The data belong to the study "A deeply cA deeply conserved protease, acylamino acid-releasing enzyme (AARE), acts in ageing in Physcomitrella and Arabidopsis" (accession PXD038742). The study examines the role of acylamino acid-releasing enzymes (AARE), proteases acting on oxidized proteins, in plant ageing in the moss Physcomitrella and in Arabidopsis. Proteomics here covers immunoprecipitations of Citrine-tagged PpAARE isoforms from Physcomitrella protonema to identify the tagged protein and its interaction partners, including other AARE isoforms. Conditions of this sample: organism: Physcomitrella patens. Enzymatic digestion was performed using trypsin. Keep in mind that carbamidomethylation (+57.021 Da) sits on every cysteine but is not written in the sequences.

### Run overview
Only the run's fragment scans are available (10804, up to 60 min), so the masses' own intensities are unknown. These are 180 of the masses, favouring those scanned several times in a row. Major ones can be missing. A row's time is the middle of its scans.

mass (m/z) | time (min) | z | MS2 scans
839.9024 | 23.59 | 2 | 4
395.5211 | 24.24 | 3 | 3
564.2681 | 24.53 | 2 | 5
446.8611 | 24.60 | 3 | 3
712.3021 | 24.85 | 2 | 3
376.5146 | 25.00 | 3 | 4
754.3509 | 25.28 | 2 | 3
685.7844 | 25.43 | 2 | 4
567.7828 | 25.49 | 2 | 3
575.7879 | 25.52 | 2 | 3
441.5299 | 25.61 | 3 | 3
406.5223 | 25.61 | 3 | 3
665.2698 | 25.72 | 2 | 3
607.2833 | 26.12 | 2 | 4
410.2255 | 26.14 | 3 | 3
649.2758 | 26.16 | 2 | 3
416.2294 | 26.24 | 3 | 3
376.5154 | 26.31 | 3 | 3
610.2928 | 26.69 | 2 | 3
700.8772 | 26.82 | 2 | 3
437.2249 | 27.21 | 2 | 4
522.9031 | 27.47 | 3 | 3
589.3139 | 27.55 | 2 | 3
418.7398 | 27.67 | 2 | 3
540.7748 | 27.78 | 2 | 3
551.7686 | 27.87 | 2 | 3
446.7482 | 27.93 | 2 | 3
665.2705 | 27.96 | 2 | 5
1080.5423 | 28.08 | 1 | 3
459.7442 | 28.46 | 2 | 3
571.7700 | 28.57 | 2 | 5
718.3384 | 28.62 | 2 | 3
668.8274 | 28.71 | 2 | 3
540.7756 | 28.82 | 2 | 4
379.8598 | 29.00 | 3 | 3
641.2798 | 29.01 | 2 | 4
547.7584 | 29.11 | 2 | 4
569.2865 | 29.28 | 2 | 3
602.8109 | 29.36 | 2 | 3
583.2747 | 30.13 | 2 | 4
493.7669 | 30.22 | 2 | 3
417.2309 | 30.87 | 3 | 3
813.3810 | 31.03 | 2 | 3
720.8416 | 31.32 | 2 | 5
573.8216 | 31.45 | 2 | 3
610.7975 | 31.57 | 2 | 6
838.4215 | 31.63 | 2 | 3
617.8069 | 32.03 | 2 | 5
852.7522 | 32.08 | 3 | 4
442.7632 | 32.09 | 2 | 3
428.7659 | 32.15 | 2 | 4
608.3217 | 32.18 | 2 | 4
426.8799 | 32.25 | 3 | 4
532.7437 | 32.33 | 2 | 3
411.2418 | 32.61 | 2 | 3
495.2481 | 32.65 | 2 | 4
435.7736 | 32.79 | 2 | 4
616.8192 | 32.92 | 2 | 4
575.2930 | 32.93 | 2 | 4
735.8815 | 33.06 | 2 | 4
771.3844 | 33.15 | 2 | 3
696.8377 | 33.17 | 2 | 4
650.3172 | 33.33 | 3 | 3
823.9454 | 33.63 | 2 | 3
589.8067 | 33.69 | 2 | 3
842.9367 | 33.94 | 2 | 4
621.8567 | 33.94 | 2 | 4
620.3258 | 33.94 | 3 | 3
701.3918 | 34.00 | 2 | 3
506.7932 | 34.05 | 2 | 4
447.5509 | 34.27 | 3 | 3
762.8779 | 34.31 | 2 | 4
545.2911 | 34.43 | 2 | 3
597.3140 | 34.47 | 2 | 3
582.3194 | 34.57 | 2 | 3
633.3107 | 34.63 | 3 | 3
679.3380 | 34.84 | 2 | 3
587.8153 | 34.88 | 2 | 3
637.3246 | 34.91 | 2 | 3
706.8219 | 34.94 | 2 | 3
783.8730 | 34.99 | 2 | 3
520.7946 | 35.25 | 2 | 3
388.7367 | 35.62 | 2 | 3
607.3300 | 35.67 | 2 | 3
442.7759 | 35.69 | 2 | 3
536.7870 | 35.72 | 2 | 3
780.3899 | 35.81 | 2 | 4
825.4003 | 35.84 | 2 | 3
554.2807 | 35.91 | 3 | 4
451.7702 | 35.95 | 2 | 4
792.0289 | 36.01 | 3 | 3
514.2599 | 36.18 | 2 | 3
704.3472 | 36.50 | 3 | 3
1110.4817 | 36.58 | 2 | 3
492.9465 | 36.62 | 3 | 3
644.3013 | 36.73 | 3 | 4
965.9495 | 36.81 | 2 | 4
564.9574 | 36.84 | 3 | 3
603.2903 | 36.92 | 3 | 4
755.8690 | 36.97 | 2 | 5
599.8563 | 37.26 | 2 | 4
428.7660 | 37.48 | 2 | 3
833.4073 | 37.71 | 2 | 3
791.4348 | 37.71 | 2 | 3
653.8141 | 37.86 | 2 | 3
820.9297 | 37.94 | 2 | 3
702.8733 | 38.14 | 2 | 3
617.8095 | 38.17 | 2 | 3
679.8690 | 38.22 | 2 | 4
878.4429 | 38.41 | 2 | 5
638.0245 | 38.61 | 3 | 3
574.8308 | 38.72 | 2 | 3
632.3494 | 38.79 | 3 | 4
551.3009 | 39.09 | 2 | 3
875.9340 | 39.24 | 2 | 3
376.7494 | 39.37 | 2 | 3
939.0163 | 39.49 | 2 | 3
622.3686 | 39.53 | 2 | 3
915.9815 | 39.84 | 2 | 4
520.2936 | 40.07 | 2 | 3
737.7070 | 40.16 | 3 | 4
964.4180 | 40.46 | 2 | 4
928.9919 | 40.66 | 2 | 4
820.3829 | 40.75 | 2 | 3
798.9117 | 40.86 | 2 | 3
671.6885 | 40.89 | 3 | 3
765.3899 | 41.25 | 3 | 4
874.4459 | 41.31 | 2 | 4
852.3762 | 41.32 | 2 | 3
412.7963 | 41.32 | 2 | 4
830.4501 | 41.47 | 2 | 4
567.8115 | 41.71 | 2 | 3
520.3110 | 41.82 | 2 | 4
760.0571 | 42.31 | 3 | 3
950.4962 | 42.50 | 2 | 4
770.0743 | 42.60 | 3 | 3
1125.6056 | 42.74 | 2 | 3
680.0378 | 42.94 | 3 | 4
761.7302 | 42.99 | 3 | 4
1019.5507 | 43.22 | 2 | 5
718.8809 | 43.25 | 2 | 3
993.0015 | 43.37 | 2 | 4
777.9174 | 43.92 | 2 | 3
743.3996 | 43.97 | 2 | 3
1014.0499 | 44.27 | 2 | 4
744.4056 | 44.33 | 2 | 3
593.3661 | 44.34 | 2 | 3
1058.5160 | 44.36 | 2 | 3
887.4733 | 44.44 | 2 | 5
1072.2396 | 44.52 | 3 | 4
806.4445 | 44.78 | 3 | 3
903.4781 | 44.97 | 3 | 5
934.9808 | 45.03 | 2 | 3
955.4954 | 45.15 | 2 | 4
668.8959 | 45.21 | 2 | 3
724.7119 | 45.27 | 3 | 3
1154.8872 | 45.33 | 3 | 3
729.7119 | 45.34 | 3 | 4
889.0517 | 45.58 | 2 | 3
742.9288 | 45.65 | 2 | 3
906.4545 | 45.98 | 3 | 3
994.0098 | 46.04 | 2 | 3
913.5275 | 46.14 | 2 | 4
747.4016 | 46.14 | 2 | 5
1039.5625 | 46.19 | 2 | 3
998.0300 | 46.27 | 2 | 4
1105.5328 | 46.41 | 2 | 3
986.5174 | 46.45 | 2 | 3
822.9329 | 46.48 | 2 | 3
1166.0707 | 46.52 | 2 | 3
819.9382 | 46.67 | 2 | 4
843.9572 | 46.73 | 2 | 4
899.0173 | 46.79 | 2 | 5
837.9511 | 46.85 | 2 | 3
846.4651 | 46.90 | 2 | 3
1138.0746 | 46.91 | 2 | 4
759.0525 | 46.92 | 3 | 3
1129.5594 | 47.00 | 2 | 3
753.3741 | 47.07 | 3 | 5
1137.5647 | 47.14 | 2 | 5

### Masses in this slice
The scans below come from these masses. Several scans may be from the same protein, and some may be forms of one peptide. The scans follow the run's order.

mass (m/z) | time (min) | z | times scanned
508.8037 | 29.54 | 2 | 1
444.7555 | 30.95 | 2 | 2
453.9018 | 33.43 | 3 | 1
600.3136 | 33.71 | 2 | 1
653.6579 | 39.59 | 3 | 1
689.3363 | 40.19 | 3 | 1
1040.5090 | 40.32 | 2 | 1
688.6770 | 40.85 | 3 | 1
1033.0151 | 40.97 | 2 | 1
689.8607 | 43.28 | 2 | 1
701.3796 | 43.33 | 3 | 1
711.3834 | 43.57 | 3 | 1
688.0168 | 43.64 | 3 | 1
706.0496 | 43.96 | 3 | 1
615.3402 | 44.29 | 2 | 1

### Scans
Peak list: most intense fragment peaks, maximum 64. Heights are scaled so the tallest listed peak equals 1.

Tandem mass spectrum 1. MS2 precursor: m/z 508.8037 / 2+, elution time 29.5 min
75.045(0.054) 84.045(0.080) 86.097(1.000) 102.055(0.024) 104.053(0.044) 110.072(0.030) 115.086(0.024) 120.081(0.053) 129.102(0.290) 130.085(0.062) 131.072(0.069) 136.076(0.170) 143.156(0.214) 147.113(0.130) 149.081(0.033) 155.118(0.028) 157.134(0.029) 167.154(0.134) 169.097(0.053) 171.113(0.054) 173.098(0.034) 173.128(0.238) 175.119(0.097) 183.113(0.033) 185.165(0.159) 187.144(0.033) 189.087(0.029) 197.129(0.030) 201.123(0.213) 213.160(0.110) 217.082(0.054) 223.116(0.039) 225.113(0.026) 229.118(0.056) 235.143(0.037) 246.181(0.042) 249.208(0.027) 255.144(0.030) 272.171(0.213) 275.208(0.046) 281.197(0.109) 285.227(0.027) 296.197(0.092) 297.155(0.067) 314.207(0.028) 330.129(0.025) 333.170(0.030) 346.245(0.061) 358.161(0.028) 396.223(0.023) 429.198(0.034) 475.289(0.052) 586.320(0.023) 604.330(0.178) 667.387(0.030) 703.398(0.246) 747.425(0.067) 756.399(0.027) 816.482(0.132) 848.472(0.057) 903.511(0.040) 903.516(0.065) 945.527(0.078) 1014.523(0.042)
Best match: LSIVEEAKK (99%)
From: 40S ribosomal protein S4 (LOC112285216, A0A2K1KCW3, Physcomitrium patens)
Fragment ions: [(84.045, "imm. E-H2O"), (86.097, "imm. L/I"), (102.055, "imm. E"), (129.102, "y1-H2O"), (130.085, "y1-NH3"), (147.113, "y1"), (173.128, "a2"), (183.113, "b2-H2O"), (185.165, "int(IV-CO)"), (201.123, "b2"), (213.160, "int(IV)"), (229.118, "int(VE)"), (275.208, "y2"), (296.197, "b3-H2O"), (314.207, "b3"), (330.129, "int(EEA)"), (346.245, "y3"), (358.161, "int(VEE)"), (429.198, "int(VEEA)"), (475.289, "y4"), (586.320, "y5-H2O"), (604.330, "y5"), (703.398, "y6"), (816.482, "y7"), (903.516, "y8")]

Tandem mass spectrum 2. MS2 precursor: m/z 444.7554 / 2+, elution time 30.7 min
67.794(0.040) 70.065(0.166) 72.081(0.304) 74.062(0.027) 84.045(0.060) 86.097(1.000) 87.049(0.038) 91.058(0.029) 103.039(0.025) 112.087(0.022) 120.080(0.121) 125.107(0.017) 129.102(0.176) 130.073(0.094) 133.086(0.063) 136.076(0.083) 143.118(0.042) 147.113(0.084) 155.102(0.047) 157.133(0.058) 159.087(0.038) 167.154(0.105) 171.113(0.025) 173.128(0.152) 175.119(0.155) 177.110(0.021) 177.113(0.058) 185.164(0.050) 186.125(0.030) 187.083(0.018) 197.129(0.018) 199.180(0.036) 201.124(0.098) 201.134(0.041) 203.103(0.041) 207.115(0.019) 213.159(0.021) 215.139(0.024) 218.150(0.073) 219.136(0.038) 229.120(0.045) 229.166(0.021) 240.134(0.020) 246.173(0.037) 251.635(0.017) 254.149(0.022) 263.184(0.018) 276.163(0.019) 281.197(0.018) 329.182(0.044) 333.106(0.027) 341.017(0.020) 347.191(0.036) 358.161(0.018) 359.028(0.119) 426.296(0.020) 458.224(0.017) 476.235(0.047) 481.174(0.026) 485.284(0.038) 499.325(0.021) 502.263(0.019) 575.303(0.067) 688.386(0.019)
Against scan 1, this peptide measures about 128.10 Da lighter. The peaks in common include that scan's b2 and y1. Shifted by that mass: scan 1's y3 to 218.150 (y2 here), y4 to 347.191 (y3 here), y5 to 476.235 (y4 here), y6 to 575.303 (y5 here), y7 to 688.386 (y6 here).
Best match: LSIVEEAK (99%)
From: 40S ribosomal protein S4 (LOC112285216, A0A2K1KCW3, Physcomitrium patens)
Fragment ions: [(72.081, "imm. V"), (84.045, "imm. E-H2O"), (86.097, "imm. L/I"), (129.102, "y1-H2O"), (147.113, "y1"), (173.128, "a2"), (185.164, "int(IV-CO)"), (201.124, "b2"), (213.159, "int(IV)"), (218.150, "y2"), (229.120, "int(VE)"), (329.182, "y3-H2O"), (347.191, "y3"), (358.161, "int(VEE)"), (458.224, "y4-H2O"), (476.235, "y4"), (575.303, "y5"), (688.386, "y6")]

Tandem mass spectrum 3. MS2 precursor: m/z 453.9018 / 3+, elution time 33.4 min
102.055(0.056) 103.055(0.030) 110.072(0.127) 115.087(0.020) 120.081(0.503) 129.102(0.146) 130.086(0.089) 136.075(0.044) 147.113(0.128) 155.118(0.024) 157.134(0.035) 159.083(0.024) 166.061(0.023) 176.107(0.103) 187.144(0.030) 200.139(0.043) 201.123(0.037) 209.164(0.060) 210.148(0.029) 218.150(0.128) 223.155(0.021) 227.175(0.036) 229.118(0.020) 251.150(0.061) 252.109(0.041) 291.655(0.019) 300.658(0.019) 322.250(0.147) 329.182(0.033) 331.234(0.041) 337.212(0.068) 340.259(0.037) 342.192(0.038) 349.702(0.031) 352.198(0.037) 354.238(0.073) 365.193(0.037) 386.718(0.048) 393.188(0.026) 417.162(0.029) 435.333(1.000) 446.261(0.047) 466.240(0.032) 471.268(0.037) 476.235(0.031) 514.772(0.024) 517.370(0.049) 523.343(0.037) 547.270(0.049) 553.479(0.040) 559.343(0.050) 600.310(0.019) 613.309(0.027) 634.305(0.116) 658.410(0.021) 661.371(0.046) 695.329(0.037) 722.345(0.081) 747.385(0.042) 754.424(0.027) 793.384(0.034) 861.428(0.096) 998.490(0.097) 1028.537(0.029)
Best match: FTLHNISAEEAK (99%)
From: 40S ribosomal protein S4 (LOC112285216, A0A2K1KCW3, Physcomitrium patens)
Fragment ions: [(102.055, "imm. E"), (110.072, "imm. H"), (120.081, "imm. F"), (129.102, "y1-H2O"), (130.086, "y1-NH3"), (147.113, "y1"), (200.139, "y2-H2O"), (201.123, "y2-NH3"), (218.150, "y2"), (329.182, "y3-H2O"), (352.198, "int(TLH)"), (365.193, "y7-H2O++"), (417.162, "int(SAEE)"), (466.240, "int(TLHN)"), (476.235, "y4"), (547.270, "y5"), (613.309, "b5"), (634.305, "y6"), (747.385, "y7"), (861.428, "y8"), (998.490, "y9")]

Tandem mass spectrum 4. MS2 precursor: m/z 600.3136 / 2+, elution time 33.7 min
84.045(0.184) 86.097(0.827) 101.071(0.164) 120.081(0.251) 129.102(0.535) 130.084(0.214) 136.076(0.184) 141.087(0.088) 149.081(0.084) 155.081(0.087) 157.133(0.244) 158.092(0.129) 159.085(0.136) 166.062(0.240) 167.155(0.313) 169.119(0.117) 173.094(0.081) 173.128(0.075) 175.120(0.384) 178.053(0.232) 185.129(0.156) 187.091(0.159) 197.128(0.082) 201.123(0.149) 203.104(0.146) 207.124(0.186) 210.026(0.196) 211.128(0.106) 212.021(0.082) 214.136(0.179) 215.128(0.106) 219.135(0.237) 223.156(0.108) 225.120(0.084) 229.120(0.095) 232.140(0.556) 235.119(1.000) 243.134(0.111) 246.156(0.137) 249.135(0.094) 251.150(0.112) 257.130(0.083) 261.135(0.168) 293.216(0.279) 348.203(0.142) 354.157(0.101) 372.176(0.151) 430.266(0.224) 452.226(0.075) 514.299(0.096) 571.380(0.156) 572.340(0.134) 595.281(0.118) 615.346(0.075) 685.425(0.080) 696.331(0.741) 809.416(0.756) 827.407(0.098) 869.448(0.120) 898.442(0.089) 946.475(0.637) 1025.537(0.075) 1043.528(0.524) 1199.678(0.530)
Best match: GVPHITTFDGR (99%)
From: 40S ribosomal protein S4 (LOC112285216, A0A2K1KCW3, Physcomitrium patens)
Fragment ions: [(86.097, "imm. L/I"), (120.081, "imm. F"), (129.102, "a2"), (158.092, "y1-NH3"), (175.120, "y1"), (232.140, "y2"), (348.203, "int(PHI)"), (595.281, "y5"), (696.331, "y6"), (809.416, "y7"), (946.475, "y8"), (1043.528, "y9")]

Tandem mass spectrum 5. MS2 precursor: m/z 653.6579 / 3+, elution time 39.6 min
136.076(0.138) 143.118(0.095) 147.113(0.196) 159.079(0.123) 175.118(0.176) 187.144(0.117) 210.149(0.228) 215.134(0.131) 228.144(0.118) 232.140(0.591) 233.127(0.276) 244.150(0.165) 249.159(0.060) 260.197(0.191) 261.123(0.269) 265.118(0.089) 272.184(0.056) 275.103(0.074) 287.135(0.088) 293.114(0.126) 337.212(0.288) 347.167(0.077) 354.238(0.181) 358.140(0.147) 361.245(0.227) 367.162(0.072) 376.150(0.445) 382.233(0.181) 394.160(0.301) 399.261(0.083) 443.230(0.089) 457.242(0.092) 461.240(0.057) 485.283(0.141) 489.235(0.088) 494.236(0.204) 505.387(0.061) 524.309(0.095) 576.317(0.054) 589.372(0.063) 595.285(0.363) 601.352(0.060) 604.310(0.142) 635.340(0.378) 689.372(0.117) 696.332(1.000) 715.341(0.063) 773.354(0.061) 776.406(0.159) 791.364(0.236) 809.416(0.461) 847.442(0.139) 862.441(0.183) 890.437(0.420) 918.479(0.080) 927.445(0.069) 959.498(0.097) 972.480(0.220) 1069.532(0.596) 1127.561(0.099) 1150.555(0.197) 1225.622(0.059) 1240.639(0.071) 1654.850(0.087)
Best match: SAQFGDKGVPYITTFDGR (99%)
From: a variant or close relative of 40S ribosomal protein S4 (LOC112285216, A0A2K1KCW3, Physcomitrium patens)
Fragment ions: [(136.076, "imm. Y"), (159.079, "b2"), (175.118, "y1"), (232.140, "y2"), (233.127, "int(PY-CO)"), (261.123, "int(PY)"), (287.135, "b3"), (347.167, "y3"), (494.236, "y4"), (595.285, "y5"), (604.310, "y11-H2O++"), (696.332, "y6"), (773.354, "b8-H2O"), (791.364, "b8"), (809.416, "y7"), (862.441, "a9"), (890.437, "b9"), (972.480, "y8"), (1069.532, "y9"), (1150.555, "b11"), (1225.622, "y11")]

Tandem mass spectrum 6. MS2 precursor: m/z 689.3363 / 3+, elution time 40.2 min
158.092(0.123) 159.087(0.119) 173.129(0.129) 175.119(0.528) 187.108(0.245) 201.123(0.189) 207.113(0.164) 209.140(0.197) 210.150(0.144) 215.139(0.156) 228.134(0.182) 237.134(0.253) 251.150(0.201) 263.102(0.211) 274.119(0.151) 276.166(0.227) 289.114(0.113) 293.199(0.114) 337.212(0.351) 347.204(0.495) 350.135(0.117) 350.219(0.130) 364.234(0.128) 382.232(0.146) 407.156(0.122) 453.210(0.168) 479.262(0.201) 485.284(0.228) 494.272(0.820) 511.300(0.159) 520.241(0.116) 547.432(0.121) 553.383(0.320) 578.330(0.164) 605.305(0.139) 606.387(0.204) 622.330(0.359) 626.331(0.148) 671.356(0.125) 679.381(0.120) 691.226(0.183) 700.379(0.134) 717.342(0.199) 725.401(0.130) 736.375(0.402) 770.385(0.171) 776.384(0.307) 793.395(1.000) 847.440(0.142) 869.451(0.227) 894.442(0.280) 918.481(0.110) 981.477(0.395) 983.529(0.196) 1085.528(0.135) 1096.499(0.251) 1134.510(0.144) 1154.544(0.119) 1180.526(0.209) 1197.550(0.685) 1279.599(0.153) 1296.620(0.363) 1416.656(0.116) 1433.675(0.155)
Best match: GSFDIIHVTDSTGNQFATR (99%)
From: a variant or close relative of 40S ribosomal protein S4 (LOC112285216, A0A2K1KCW3, Physcomitrium patens)
Fragment ions: [(158.092, "y1-NH3"), (173.129, "int(VT-CO)"), (175.119, "y1"), (201.123, "int(VT)"), (209.140, "int(HV-CO)"), (237.134, "int(HV)"), (251.150, "int(IH)"), (263.102, "int(FD)"), (274.119, "b3-H2O"), (276.166, "y2"), (347.204, "y3"), (350.135, "int(SFD)"), (350.219, "int(IHV)"), (364.234, "int(IIH)"), (407.156, "b4"), (453.210, "int(HVTD)"), (479.262, "int(DIIH)"), (494.272, "y4"), (520.241, "b5"), (605.305, "y5-NH3"), (622.330, "y5"), (717.342, "y13++"), (736.375, "y6"), (770.385, "b7"), (793.395, "y7"), (869.451, "b8"), (894.442, "y8"), (981.477, "y9"), (1085.528, "b10"), (1096.499, "y10"), (1154.544, "b11-H2O"), (1180.526, "y11-NH3"), (1197.550, "y11"), (1279.599, "y12-NH3"), (1296.620, "y12"), (1416.656, "y13-NH3"), (1433.675, "y13")]

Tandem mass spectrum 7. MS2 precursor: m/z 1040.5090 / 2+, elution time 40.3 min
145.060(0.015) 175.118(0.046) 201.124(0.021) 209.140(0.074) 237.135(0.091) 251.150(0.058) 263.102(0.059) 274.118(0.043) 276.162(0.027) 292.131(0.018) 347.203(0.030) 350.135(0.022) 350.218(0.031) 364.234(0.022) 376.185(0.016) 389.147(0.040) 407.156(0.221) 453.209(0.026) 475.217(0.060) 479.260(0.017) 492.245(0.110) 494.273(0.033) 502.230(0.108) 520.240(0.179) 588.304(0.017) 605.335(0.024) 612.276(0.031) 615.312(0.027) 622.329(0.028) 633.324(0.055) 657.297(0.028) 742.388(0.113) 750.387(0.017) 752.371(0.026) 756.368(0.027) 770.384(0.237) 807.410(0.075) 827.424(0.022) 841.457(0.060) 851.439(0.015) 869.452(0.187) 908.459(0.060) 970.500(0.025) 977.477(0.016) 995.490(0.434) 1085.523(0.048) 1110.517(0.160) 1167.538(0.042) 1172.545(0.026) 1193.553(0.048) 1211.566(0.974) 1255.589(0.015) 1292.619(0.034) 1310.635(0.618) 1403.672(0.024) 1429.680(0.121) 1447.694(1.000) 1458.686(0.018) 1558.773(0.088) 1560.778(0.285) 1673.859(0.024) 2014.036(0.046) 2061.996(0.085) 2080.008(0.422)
Best match: GSFDIIHVTDSTGQQFATR (99%)
From: a variant or close relative of 40S ribosomal protein S4 (LOC112285216, A0A2K1KCW3, Physcomitrium patens)
Fragment ions: [(145.060, "b2"), (175.118, "y1"), (201.124, "int(VT)"), (209.140, "int(HV-CO)"), (237.135, "int(HV)"), (251.150, "int(IH)"), (263.102, "int(FD)"), (274.118, "b3-H2O"), (292.131, "b3"), (347.203, "y3"), (350.135, "int(SFD)"), (350.218, "int(IHV)"), (364.234, "int(IIH)"), (376.185, "int(FDI)"), (389.147, "b4-H2O"), (407.156, "b4"), (453.209, "int(HVTD)"), (479.260, "int(DIIH)"), (492.245, "a5"), (494.273, "y4"), (502.230, "b5-H2O"), (520.240, "b5"), (615.312, "b6-H2O"), (622.329, "y5"), (633.324, "b6"), (742.388, "a7"), (750.387, "y6"), (752.371, "b7-H2O"), (770.384, "b7"), (807.410, "y7"), (841.457, "a8"), (851.439, "b8-H2O"), (869.452, "b8"), (908.459, "y8"), (970.500, "b9"), (977.477, "y9-H2O"), (995.490, "y9"), (1085.523, "b10"), (1110.517, "y10"), (1193.553, "y11-H2O"), (1211.566, "y11"), (1255.589, "b12-H2O"), (1292.619, "y12-H2O"), (1310.635, "y12"), (1429.680, "y13-H2O"), (1447.694, "y13"), (1458.686, "b14"), (1560.778, "y14"), (1673.859, "y15"), (2080.008, "precursor")]

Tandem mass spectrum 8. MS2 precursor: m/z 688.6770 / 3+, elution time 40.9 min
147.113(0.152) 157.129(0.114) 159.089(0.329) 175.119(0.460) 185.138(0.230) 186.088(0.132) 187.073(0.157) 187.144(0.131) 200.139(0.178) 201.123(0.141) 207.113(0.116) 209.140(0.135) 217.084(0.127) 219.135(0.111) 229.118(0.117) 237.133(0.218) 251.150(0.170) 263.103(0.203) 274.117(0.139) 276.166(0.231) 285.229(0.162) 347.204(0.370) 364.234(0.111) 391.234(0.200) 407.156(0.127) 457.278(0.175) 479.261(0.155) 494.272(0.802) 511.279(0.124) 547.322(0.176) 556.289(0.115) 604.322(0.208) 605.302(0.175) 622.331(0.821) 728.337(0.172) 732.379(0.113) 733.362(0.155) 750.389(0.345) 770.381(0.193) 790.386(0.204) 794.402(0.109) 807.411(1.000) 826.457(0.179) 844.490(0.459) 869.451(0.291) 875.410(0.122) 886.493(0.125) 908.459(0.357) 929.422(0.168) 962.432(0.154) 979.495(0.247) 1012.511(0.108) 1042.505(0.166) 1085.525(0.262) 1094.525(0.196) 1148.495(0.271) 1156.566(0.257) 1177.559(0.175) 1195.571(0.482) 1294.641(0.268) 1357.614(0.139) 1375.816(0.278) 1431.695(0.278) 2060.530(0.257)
Best match: GSFDIIHVTDATGQQFATR (99%)
From: 40S ribosomal protein S4 (LOC112285216, A0A2K1KCW3, Physcomitrium patens)
Fragment ions: [(175.119, "y1"), (186.088, "int(GQ)"), (187.073, "int(DA)"), (201.123, "int(VT)"), (209.140, "int(HV-CO)"), (217.084, "int(TD)"), (229.118, "int(DI)"), (237.133, "int(HV)"), (251.150, "int(IH)"), (263.103, "int(FD)"), (274.117, "b3-H2O"), (276.166, "y2"), (347.204, "y3"), (364.234, "int(IIH)"), (407.156, "b4"), (479.261, "int(DIIH)"), (494.272, "y4"), (604.322, "y5-H2O"), (605.302, "y5-NH3"), (622.331, "y5"), (732.379, "y6-H2O"), (733.362, "y6-NH3"), (750.389, "y6"), (770.381, "b7"), (790.386, "y7-NH3"), (807.411, "y7"), (869.451, "b8"), (908.459, "y8"), (979.495, "y9"), (1085.525, "b10"), (1094.525, "y10"), (1156.566, "b11"), (1177.559, "y11-H2O"), (1195.571, "y11"), (1294.641, "y12"), (1431.695, "y13")]

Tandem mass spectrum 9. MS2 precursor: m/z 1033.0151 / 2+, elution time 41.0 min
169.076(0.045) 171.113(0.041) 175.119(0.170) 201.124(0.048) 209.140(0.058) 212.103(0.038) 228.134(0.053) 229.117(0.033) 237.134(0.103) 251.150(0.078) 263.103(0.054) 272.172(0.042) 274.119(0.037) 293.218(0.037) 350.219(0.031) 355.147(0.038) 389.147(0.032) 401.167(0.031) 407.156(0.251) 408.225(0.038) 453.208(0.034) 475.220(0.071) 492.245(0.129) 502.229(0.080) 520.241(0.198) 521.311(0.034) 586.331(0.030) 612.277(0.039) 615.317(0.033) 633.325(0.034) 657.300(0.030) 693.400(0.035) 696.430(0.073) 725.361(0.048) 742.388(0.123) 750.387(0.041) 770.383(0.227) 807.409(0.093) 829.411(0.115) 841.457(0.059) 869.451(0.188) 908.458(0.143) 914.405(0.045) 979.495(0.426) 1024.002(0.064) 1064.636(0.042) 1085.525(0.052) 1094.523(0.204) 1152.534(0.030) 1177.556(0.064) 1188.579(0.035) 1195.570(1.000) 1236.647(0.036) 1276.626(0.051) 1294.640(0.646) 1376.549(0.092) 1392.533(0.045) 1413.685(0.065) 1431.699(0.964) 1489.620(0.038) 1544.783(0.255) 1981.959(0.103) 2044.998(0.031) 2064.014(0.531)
Best match: GSFDIIHVTDATGQQFATR picked at isotope +1 (99%)
From: 40S ribosomal protein S4 (LOC112285216, A0A2K1KCW3, Physcomitrium patens)
Fragment ions: [(175.119, "y1"), (201.124, "int(VT)"), (209.140, "int(HV-CO)"), (229.117, "int(DI)"), (237.134, "int(HV)"), (251.150, "int(IH)"), (263.103, "int(FD)"), (274.119, "b3-H2O"), (350.219, "int(IHV)"), (389.147, "b4-H2O"), (407.156, "b4"), (453.208, "int(HVTD)"), (492.245, "a5"), (502.229, "b5-H2O"), (520.241, "b5"), (615.317, "b6-H2O"), (633.325, "b6"), (742.388, "a7"), (750.387, "y6"), (770.383, "b7"), (807.409, "y7"), (841.457, "a8"), (869.451, "b8"), (908.458, "y8"), (979.495, "y9"), (1024.002, "precursor-NH3++"), (1085.525, "b10"), (1094.523, "y10"), (1177.556, "y11-H2O"), (1195.570, "y11"), (1276.626, "y12-H2O"), (1294.640, "y12"), (1413.685, "y13-H2O"), (1431.699, "y13"), (1544.783, "y14"), (2064.014, "precursor")]

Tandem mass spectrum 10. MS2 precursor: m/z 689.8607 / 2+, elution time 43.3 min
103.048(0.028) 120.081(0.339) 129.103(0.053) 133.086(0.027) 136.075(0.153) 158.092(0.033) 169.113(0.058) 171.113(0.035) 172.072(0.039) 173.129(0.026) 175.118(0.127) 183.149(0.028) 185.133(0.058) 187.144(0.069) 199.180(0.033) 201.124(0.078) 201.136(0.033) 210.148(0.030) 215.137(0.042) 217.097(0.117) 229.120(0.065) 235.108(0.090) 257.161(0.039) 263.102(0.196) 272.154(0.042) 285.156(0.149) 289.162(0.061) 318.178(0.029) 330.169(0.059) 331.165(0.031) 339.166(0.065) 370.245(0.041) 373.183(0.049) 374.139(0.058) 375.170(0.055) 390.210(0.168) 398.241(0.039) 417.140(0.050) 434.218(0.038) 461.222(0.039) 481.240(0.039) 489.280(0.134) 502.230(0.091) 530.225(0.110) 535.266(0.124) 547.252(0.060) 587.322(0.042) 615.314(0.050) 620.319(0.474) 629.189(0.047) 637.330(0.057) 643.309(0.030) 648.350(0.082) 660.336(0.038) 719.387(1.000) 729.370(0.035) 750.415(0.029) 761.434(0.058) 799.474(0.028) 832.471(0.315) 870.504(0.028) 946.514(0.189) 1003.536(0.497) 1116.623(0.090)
Best match: FDIGNIVMVTGGR (99%)
From: 40S ribosomal protein S4 (LOC112285216, A0A2K1KCW3, Physcomitrium patens)
Fragment ions: [(120.081, "imm. F"), (158.092, "y1-NH3"), (171.113, "int(IG)"), (172.072, "int(GN)"), (173.129, "int(VT-CO)"), (175.118, "y1"), (201.124, "int(VT)"), (229.120, "int(DI)"), (235.108, "a2"), (263.102, "b2"), (285.156, "int(IGN)"), (289.162, "y3"), (373.183, "y4-NH3"), (390.210, "y4"), (398.241, "int(IGNI)"), (489.280, "y5"), (530.225, "b5-NH3"), (547.252, "b5"), (620.319, "y6"), (643.309, "b6-NH3"), (660.336, "b6"), (719.387, "y7"), (832.471, "y8"), (946.514, "y9"), (1003.536, "y10"), (1116.623, "y11")]

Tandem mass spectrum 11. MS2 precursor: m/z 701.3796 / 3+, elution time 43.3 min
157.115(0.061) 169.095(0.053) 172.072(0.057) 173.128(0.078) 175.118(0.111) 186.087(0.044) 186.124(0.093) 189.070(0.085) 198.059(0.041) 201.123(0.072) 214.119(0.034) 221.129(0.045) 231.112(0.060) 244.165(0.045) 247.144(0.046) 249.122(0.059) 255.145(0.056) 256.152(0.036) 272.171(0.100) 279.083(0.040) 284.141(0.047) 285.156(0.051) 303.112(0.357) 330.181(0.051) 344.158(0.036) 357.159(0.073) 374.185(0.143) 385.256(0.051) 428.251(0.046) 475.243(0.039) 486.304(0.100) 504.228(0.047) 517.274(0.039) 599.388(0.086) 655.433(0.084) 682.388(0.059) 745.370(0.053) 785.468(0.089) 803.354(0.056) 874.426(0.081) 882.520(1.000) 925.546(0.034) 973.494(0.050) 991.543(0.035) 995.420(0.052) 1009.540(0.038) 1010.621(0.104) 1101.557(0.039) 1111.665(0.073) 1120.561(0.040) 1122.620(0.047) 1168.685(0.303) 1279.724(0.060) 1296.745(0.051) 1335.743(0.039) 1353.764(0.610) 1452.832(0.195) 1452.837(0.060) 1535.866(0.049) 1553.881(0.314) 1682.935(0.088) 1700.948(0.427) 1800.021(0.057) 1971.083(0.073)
Best match: MGNVFTVGQGTKPWITLPR (99%)
From: 40S ribosomal protein S4 (LOC112285216, A0A2K1KCW3, Physcomitrium patens)
Fragment ions: [(172.072, "int(GN)"), (173.128, "int(TV-CO)"), (175.118, "y1"), (186.087, "int(GQ)"), (186.124, "int(NV-CO)"), (189.070, "b2"), (201.123, "int(TV)"), (214.119, "int(NV)"), (221.129, "int(FT-CO)"), (231.112, "int(FT-H2O)"), (247.144, "int(VF)"), (249.122, "int(FT)"), (255.145, "y2-NH3"), (272.171, "y2"), (284.141, "int(PW)"), (285.156, "int(VGQ)"), (303.112, "b3"), (344.158, "int(GQGT)"), (385.256, "y3"), (486.304, "y4"), (599.388, "y5"), (785.468, "y6"), (882.520, "y7"), (1010.621, "y8"), (1111.665, "y9"), (1168.685, "y10"), (1279.724, "y11-NH3"), (1296.745, "y11"), (1335.743, "y12-H2O"), (1353.764, "y12"), (1452.832, "y13"), (1535.866, "y14-H2O"), (1553.881, "y14"), (1682.935, "y15-H2O"), (1700.948, "y15"), (1800.021, "y16"), (1971.083, "y18")]

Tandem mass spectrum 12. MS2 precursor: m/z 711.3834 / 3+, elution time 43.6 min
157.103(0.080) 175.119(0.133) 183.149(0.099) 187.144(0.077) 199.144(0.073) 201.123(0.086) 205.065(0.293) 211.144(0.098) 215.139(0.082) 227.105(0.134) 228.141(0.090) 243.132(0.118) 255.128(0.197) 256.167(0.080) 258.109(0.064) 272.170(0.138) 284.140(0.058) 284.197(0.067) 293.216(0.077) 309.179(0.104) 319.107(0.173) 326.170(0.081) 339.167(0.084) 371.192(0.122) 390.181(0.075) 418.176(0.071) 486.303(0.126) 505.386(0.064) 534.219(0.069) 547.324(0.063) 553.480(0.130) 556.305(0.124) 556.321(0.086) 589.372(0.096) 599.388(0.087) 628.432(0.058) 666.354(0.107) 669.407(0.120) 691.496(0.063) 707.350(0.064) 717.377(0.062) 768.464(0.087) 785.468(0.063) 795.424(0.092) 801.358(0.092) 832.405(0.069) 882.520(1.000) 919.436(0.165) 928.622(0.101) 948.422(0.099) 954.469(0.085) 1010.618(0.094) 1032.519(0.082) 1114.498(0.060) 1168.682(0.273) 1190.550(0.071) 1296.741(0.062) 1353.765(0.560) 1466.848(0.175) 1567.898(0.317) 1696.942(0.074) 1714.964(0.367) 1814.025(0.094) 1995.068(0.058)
Best match: M[Oxidation]GNVFTIGQGTKPWITLPR (99%)
From: a variant or close relative of 40S ribosomal protein S4 (LOC112285216, A0A2K1KCW3, Physcomitrium patens)
Fragment ions: [(175.119, "y1"), (183.149, "int(LP-CO)"), (187.144, "int(TI-CO)"), (205.065, "b2"), (211.144, "int(LP)"), (215.139, "int(TI)"), (272.170, "y2"), (284.140, "int(PW)"), (319.107, "b3"), (390.181, "a4"), (418.176, "b4"), (486.303, "y4"), (547.324, "y9-H2O++"), (599.388, "y5"), (785.468, "y6"), (882.520, "y7"), (1010.618, "y8"), (1168.682, "y10"), (1296.741, "y11"), (1353.765, "y12"), (1466.848, "y13"), (1567.898, "y14"), (1696.942, "y15-H2O"), (1714.964, "y15"), (1814.025, "y16")]

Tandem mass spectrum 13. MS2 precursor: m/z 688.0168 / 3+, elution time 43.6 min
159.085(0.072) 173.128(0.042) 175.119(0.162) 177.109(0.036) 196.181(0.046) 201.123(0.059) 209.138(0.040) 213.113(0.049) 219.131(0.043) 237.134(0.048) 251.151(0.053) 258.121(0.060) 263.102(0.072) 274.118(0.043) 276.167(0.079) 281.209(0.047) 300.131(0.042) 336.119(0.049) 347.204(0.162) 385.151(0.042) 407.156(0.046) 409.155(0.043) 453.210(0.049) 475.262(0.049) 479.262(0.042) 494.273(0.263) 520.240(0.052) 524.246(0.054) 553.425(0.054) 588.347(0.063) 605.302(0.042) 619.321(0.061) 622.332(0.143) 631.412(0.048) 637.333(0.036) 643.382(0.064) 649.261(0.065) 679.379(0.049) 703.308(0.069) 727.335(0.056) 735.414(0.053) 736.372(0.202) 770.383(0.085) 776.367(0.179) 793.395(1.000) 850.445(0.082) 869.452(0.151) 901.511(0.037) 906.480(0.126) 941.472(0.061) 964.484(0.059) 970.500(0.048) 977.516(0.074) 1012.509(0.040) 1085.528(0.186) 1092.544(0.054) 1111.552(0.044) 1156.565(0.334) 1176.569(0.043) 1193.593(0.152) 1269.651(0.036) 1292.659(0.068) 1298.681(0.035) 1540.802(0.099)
Best match: GSFDIIHVTDAIGNQFATR (99%)
From: a variant or close relative of 40S ribosomal protein S4 (LOC112285216, A0A2K1KCW3, Physcomitrium patens)
Fragment ions: [(173.128, "int(VT-CO)"), (175.119, "y1"), (201.123, "int(VT)"), (209.138, "int(HV-CO)"), (237.134, "int(HV)"), (251.151, "int(IH)"), (274.118, "b3-H2O"), (276.167, "y2"), (300.131, "int(GNQ)"), (347.204, "y3"), (407.156, "b4"), (453.210, "int(HVTD)"), (479.262, "int(DIIH)"), (494.273, "y4"), (520.240, "b5"), (605.302, "y5-NH3"), (622.332, "y5"), (736.372, "y6"), (770.383, "b7"), (776.367, "y7-NH3"), (793.395, "y7"), (869.452, "b8"), (906.480, "y8"), (970.500, "b9"), (977.516, "y9"), (1085.528, "b10"), (1092.544, "y10"), (1156.565, "b11"), (1176.569, "y11-NH3"), (1193.593, "y11"), (1269.651, "b12"), (1292.659, "y12")]
Probable co-eluting peptide: FDFNDFLAQTR, charge 2, m/z 687.33; its peaks: b2 263.102, y4 475.262, y5 588.347, y6 735.414, y7 850.445, y8 964.484, y9 1111.552

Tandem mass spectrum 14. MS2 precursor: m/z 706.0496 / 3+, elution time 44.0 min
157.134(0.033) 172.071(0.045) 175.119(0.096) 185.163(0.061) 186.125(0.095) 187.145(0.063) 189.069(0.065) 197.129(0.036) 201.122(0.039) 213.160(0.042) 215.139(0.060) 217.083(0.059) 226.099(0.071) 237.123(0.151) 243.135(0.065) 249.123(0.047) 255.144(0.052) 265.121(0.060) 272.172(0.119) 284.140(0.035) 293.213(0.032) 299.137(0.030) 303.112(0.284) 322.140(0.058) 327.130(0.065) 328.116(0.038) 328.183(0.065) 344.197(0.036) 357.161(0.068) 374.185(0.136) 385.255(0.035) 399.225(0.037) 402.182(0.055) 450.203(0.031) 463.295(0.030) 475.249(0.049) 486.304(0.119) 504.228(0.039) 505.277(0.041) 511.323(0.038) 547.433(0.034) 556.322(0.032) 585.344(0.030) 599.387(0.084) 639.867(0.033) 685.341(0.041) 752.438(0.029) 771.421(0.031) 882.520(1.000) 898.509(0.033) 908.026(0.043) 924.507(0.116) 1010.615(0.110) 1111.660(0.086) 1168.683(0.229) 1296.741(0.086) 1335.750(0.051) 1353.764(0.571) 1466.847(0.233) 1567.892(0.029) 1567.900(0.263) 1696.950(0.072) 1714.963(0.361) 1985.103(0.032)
Relative to scan 12, this peptide measures about 16.00 Da lighter. The peaks in common include scan 12's y7, y8, y10, y11, y12, y13, y14 and y15. Moved by the same mass: scan 12's b2 to 189.069, b3 to 303.112, b4 to 402.182.
Best match: MGNVFTIGQGTKPWITLPR (99%)
From: a variant or close relative of 40S ribosomal protein S4 (LOC112285216, A0A2K1KCW3, Physcomitrium patens)
Fragment ions: [(172.071, "int(GN)"), (175.119, "y1"), (187.145, "int(TI-CO)"), (189.069, "b2"), (197.129, "int(TI-H2O)"), (215.139, "int(TI)"), (249.123, "int(FT)"), (255.144, "y2-NH3"), (272.172, "y2"), (284.140, "int(PW)"), (303.112, "b3"), (374.185, "a4"), (385.255, "y3"), (402.182, "b4"), (486.304, "y4"), (599.387, "y5"), (639.867, "y11-H2O++"), (882.520, "y7"), (898.509, "y16-H2O++"), (1010.615, "y8"), (1111.660, "y9"), (1168.683, "y10"), (1296.741, "y11"), (1335.750, "y12-H2O"), (1353.764, "y12"), (1466.847, "y13"), (1567.892, "y14"), (1696.950, "y15-H2O"), (1714.963, "y15"), (1985.103, "y18")]

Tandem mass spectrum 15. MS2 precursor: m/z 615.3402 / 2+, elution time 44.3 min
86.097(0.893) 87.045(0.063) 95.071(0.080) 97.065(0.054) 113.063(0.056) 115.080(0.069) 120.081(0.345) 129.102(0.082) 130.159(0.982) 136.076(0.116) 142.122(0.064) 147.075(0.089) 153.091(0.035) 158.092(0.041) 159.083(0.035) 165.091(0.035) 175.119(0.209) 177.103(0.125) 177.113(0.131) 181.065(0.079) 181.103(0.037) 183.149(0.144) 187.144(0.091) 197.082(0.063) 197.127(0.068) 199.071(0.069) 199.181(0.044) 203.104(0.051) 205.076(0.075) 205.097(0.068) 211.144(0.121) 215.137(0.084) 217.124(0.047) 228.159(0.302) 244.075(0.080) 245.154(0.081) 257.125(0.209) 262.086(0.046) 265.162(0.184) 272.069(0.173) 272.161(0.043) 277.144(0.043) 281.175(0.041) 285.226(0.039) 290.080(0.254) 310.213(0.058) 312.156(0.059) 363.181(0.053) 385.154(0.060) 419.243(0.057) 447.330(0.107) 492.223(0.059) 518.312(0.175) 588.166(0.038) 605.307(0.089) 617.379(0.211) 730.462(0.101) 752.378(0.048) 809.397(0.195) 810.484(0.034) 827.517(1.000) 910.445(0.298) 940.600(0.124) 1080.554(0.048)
Best match: ECLPLVVMLR (99%)
From: 40S ribosomal protein S4 (LOC112285216, A0A2K1KCW3, Physcomitrium patens)
Fragment ions: [(86.097, "imm. L/I"), (158.092, "y1-NH3"), (175.119, "y1"), (262.086, "a2"), (272.069, "b2-H2O"), (290.080, "b2"), (310.213, "int(PLV)"), (385.154, "b3-H2O"), (419.243, "y3"), (518.312, "y4"), (617.379, "y5"), (730.462, "y6"), (810.484, "y7-NH3"), (827.517, "y7"), (940.600, "y8")]

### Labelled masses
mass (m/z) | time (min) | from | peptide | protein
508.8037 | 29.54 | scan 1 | LSIVEEAKK | 40S ribosomal protein S4 (A0A2K1KCW3)
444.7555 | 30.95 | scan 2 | LSIVEEAK | 40S ribosomal protein S4 (A0A2K1KCW3)
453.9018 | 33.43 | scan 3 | FTLHNISAEEAK | 40S ribosomal protein S4 (A0A2K1KCW3)
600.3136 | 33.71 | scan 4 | GVPHITTFDGR | 40S ribosomal protein S4 (A0A2K1KCW3)
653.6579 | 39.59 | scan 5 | SAQFGDKGVPYITTFDGR | a variant or close relative of 40S ribosomal protein S4 (A0A2K1KCW3)
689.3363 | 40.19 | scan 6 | GSFDIIHVTDSTGNQFATR | a variant or close relative of 40S ribosomal protein S4 (A0A2K1KCW3)
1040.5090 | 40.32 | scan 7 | GSFDIIHVTDSTGQQFATR | a variant or close relative of 40S ribosomal protein S4 (A0A2K1KCW3)
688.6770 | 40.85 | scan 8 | GSFDIIHVTDATGQQFATR | 40S ribosomal protein S4 (A0A2K1KCW3)
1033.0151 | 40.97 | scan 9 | GSFDIIHVTDATGQQFATR picked at isotope +1 | 40S ribosomal protein S4 (A0A2K1KCW3)
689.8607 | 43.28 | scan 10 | FDIGNIVMVTGGR | 40S ribosomal protein S4 (A0A2K1KCW3)
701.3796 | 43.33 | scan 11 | MGNVFTVGQGTKPWITLPR | 40S ribosomal protein S4 (A0A2K1KCW3)
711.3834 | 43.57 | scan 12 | M[Oxidation]GNVFTIGQGTKPWITLPR | a variant or close relative of 40S ribosomal protein S4 (A0A2K1KCW3)
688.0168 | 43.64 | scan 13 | GSFDIIHVTDAIGNQFATR | a variant or close relative of 40S ribosomal protein S4 (A0A2K1KCW3)
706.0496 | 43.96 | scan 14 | MGNVFTIGQGTKPWITLPR | a variant or close relative of 40S ribosomal protein S4 (A0A2K1KCW3)
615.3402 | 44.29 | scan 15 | ECLPLVVMLR | 40S ribosomal protein S4 (A0A2K1KCW3)

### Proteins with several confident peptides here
- Scans 1, 2, 3, 4, 5, 6, 7, 8, 9, 10, 11, 12, 13, 14 and 15: 13 peptides of 40S ribosomal protein S4 (LOC112285216, A0A2K1KCW3, Physcomitrium patens) or of its close relatives.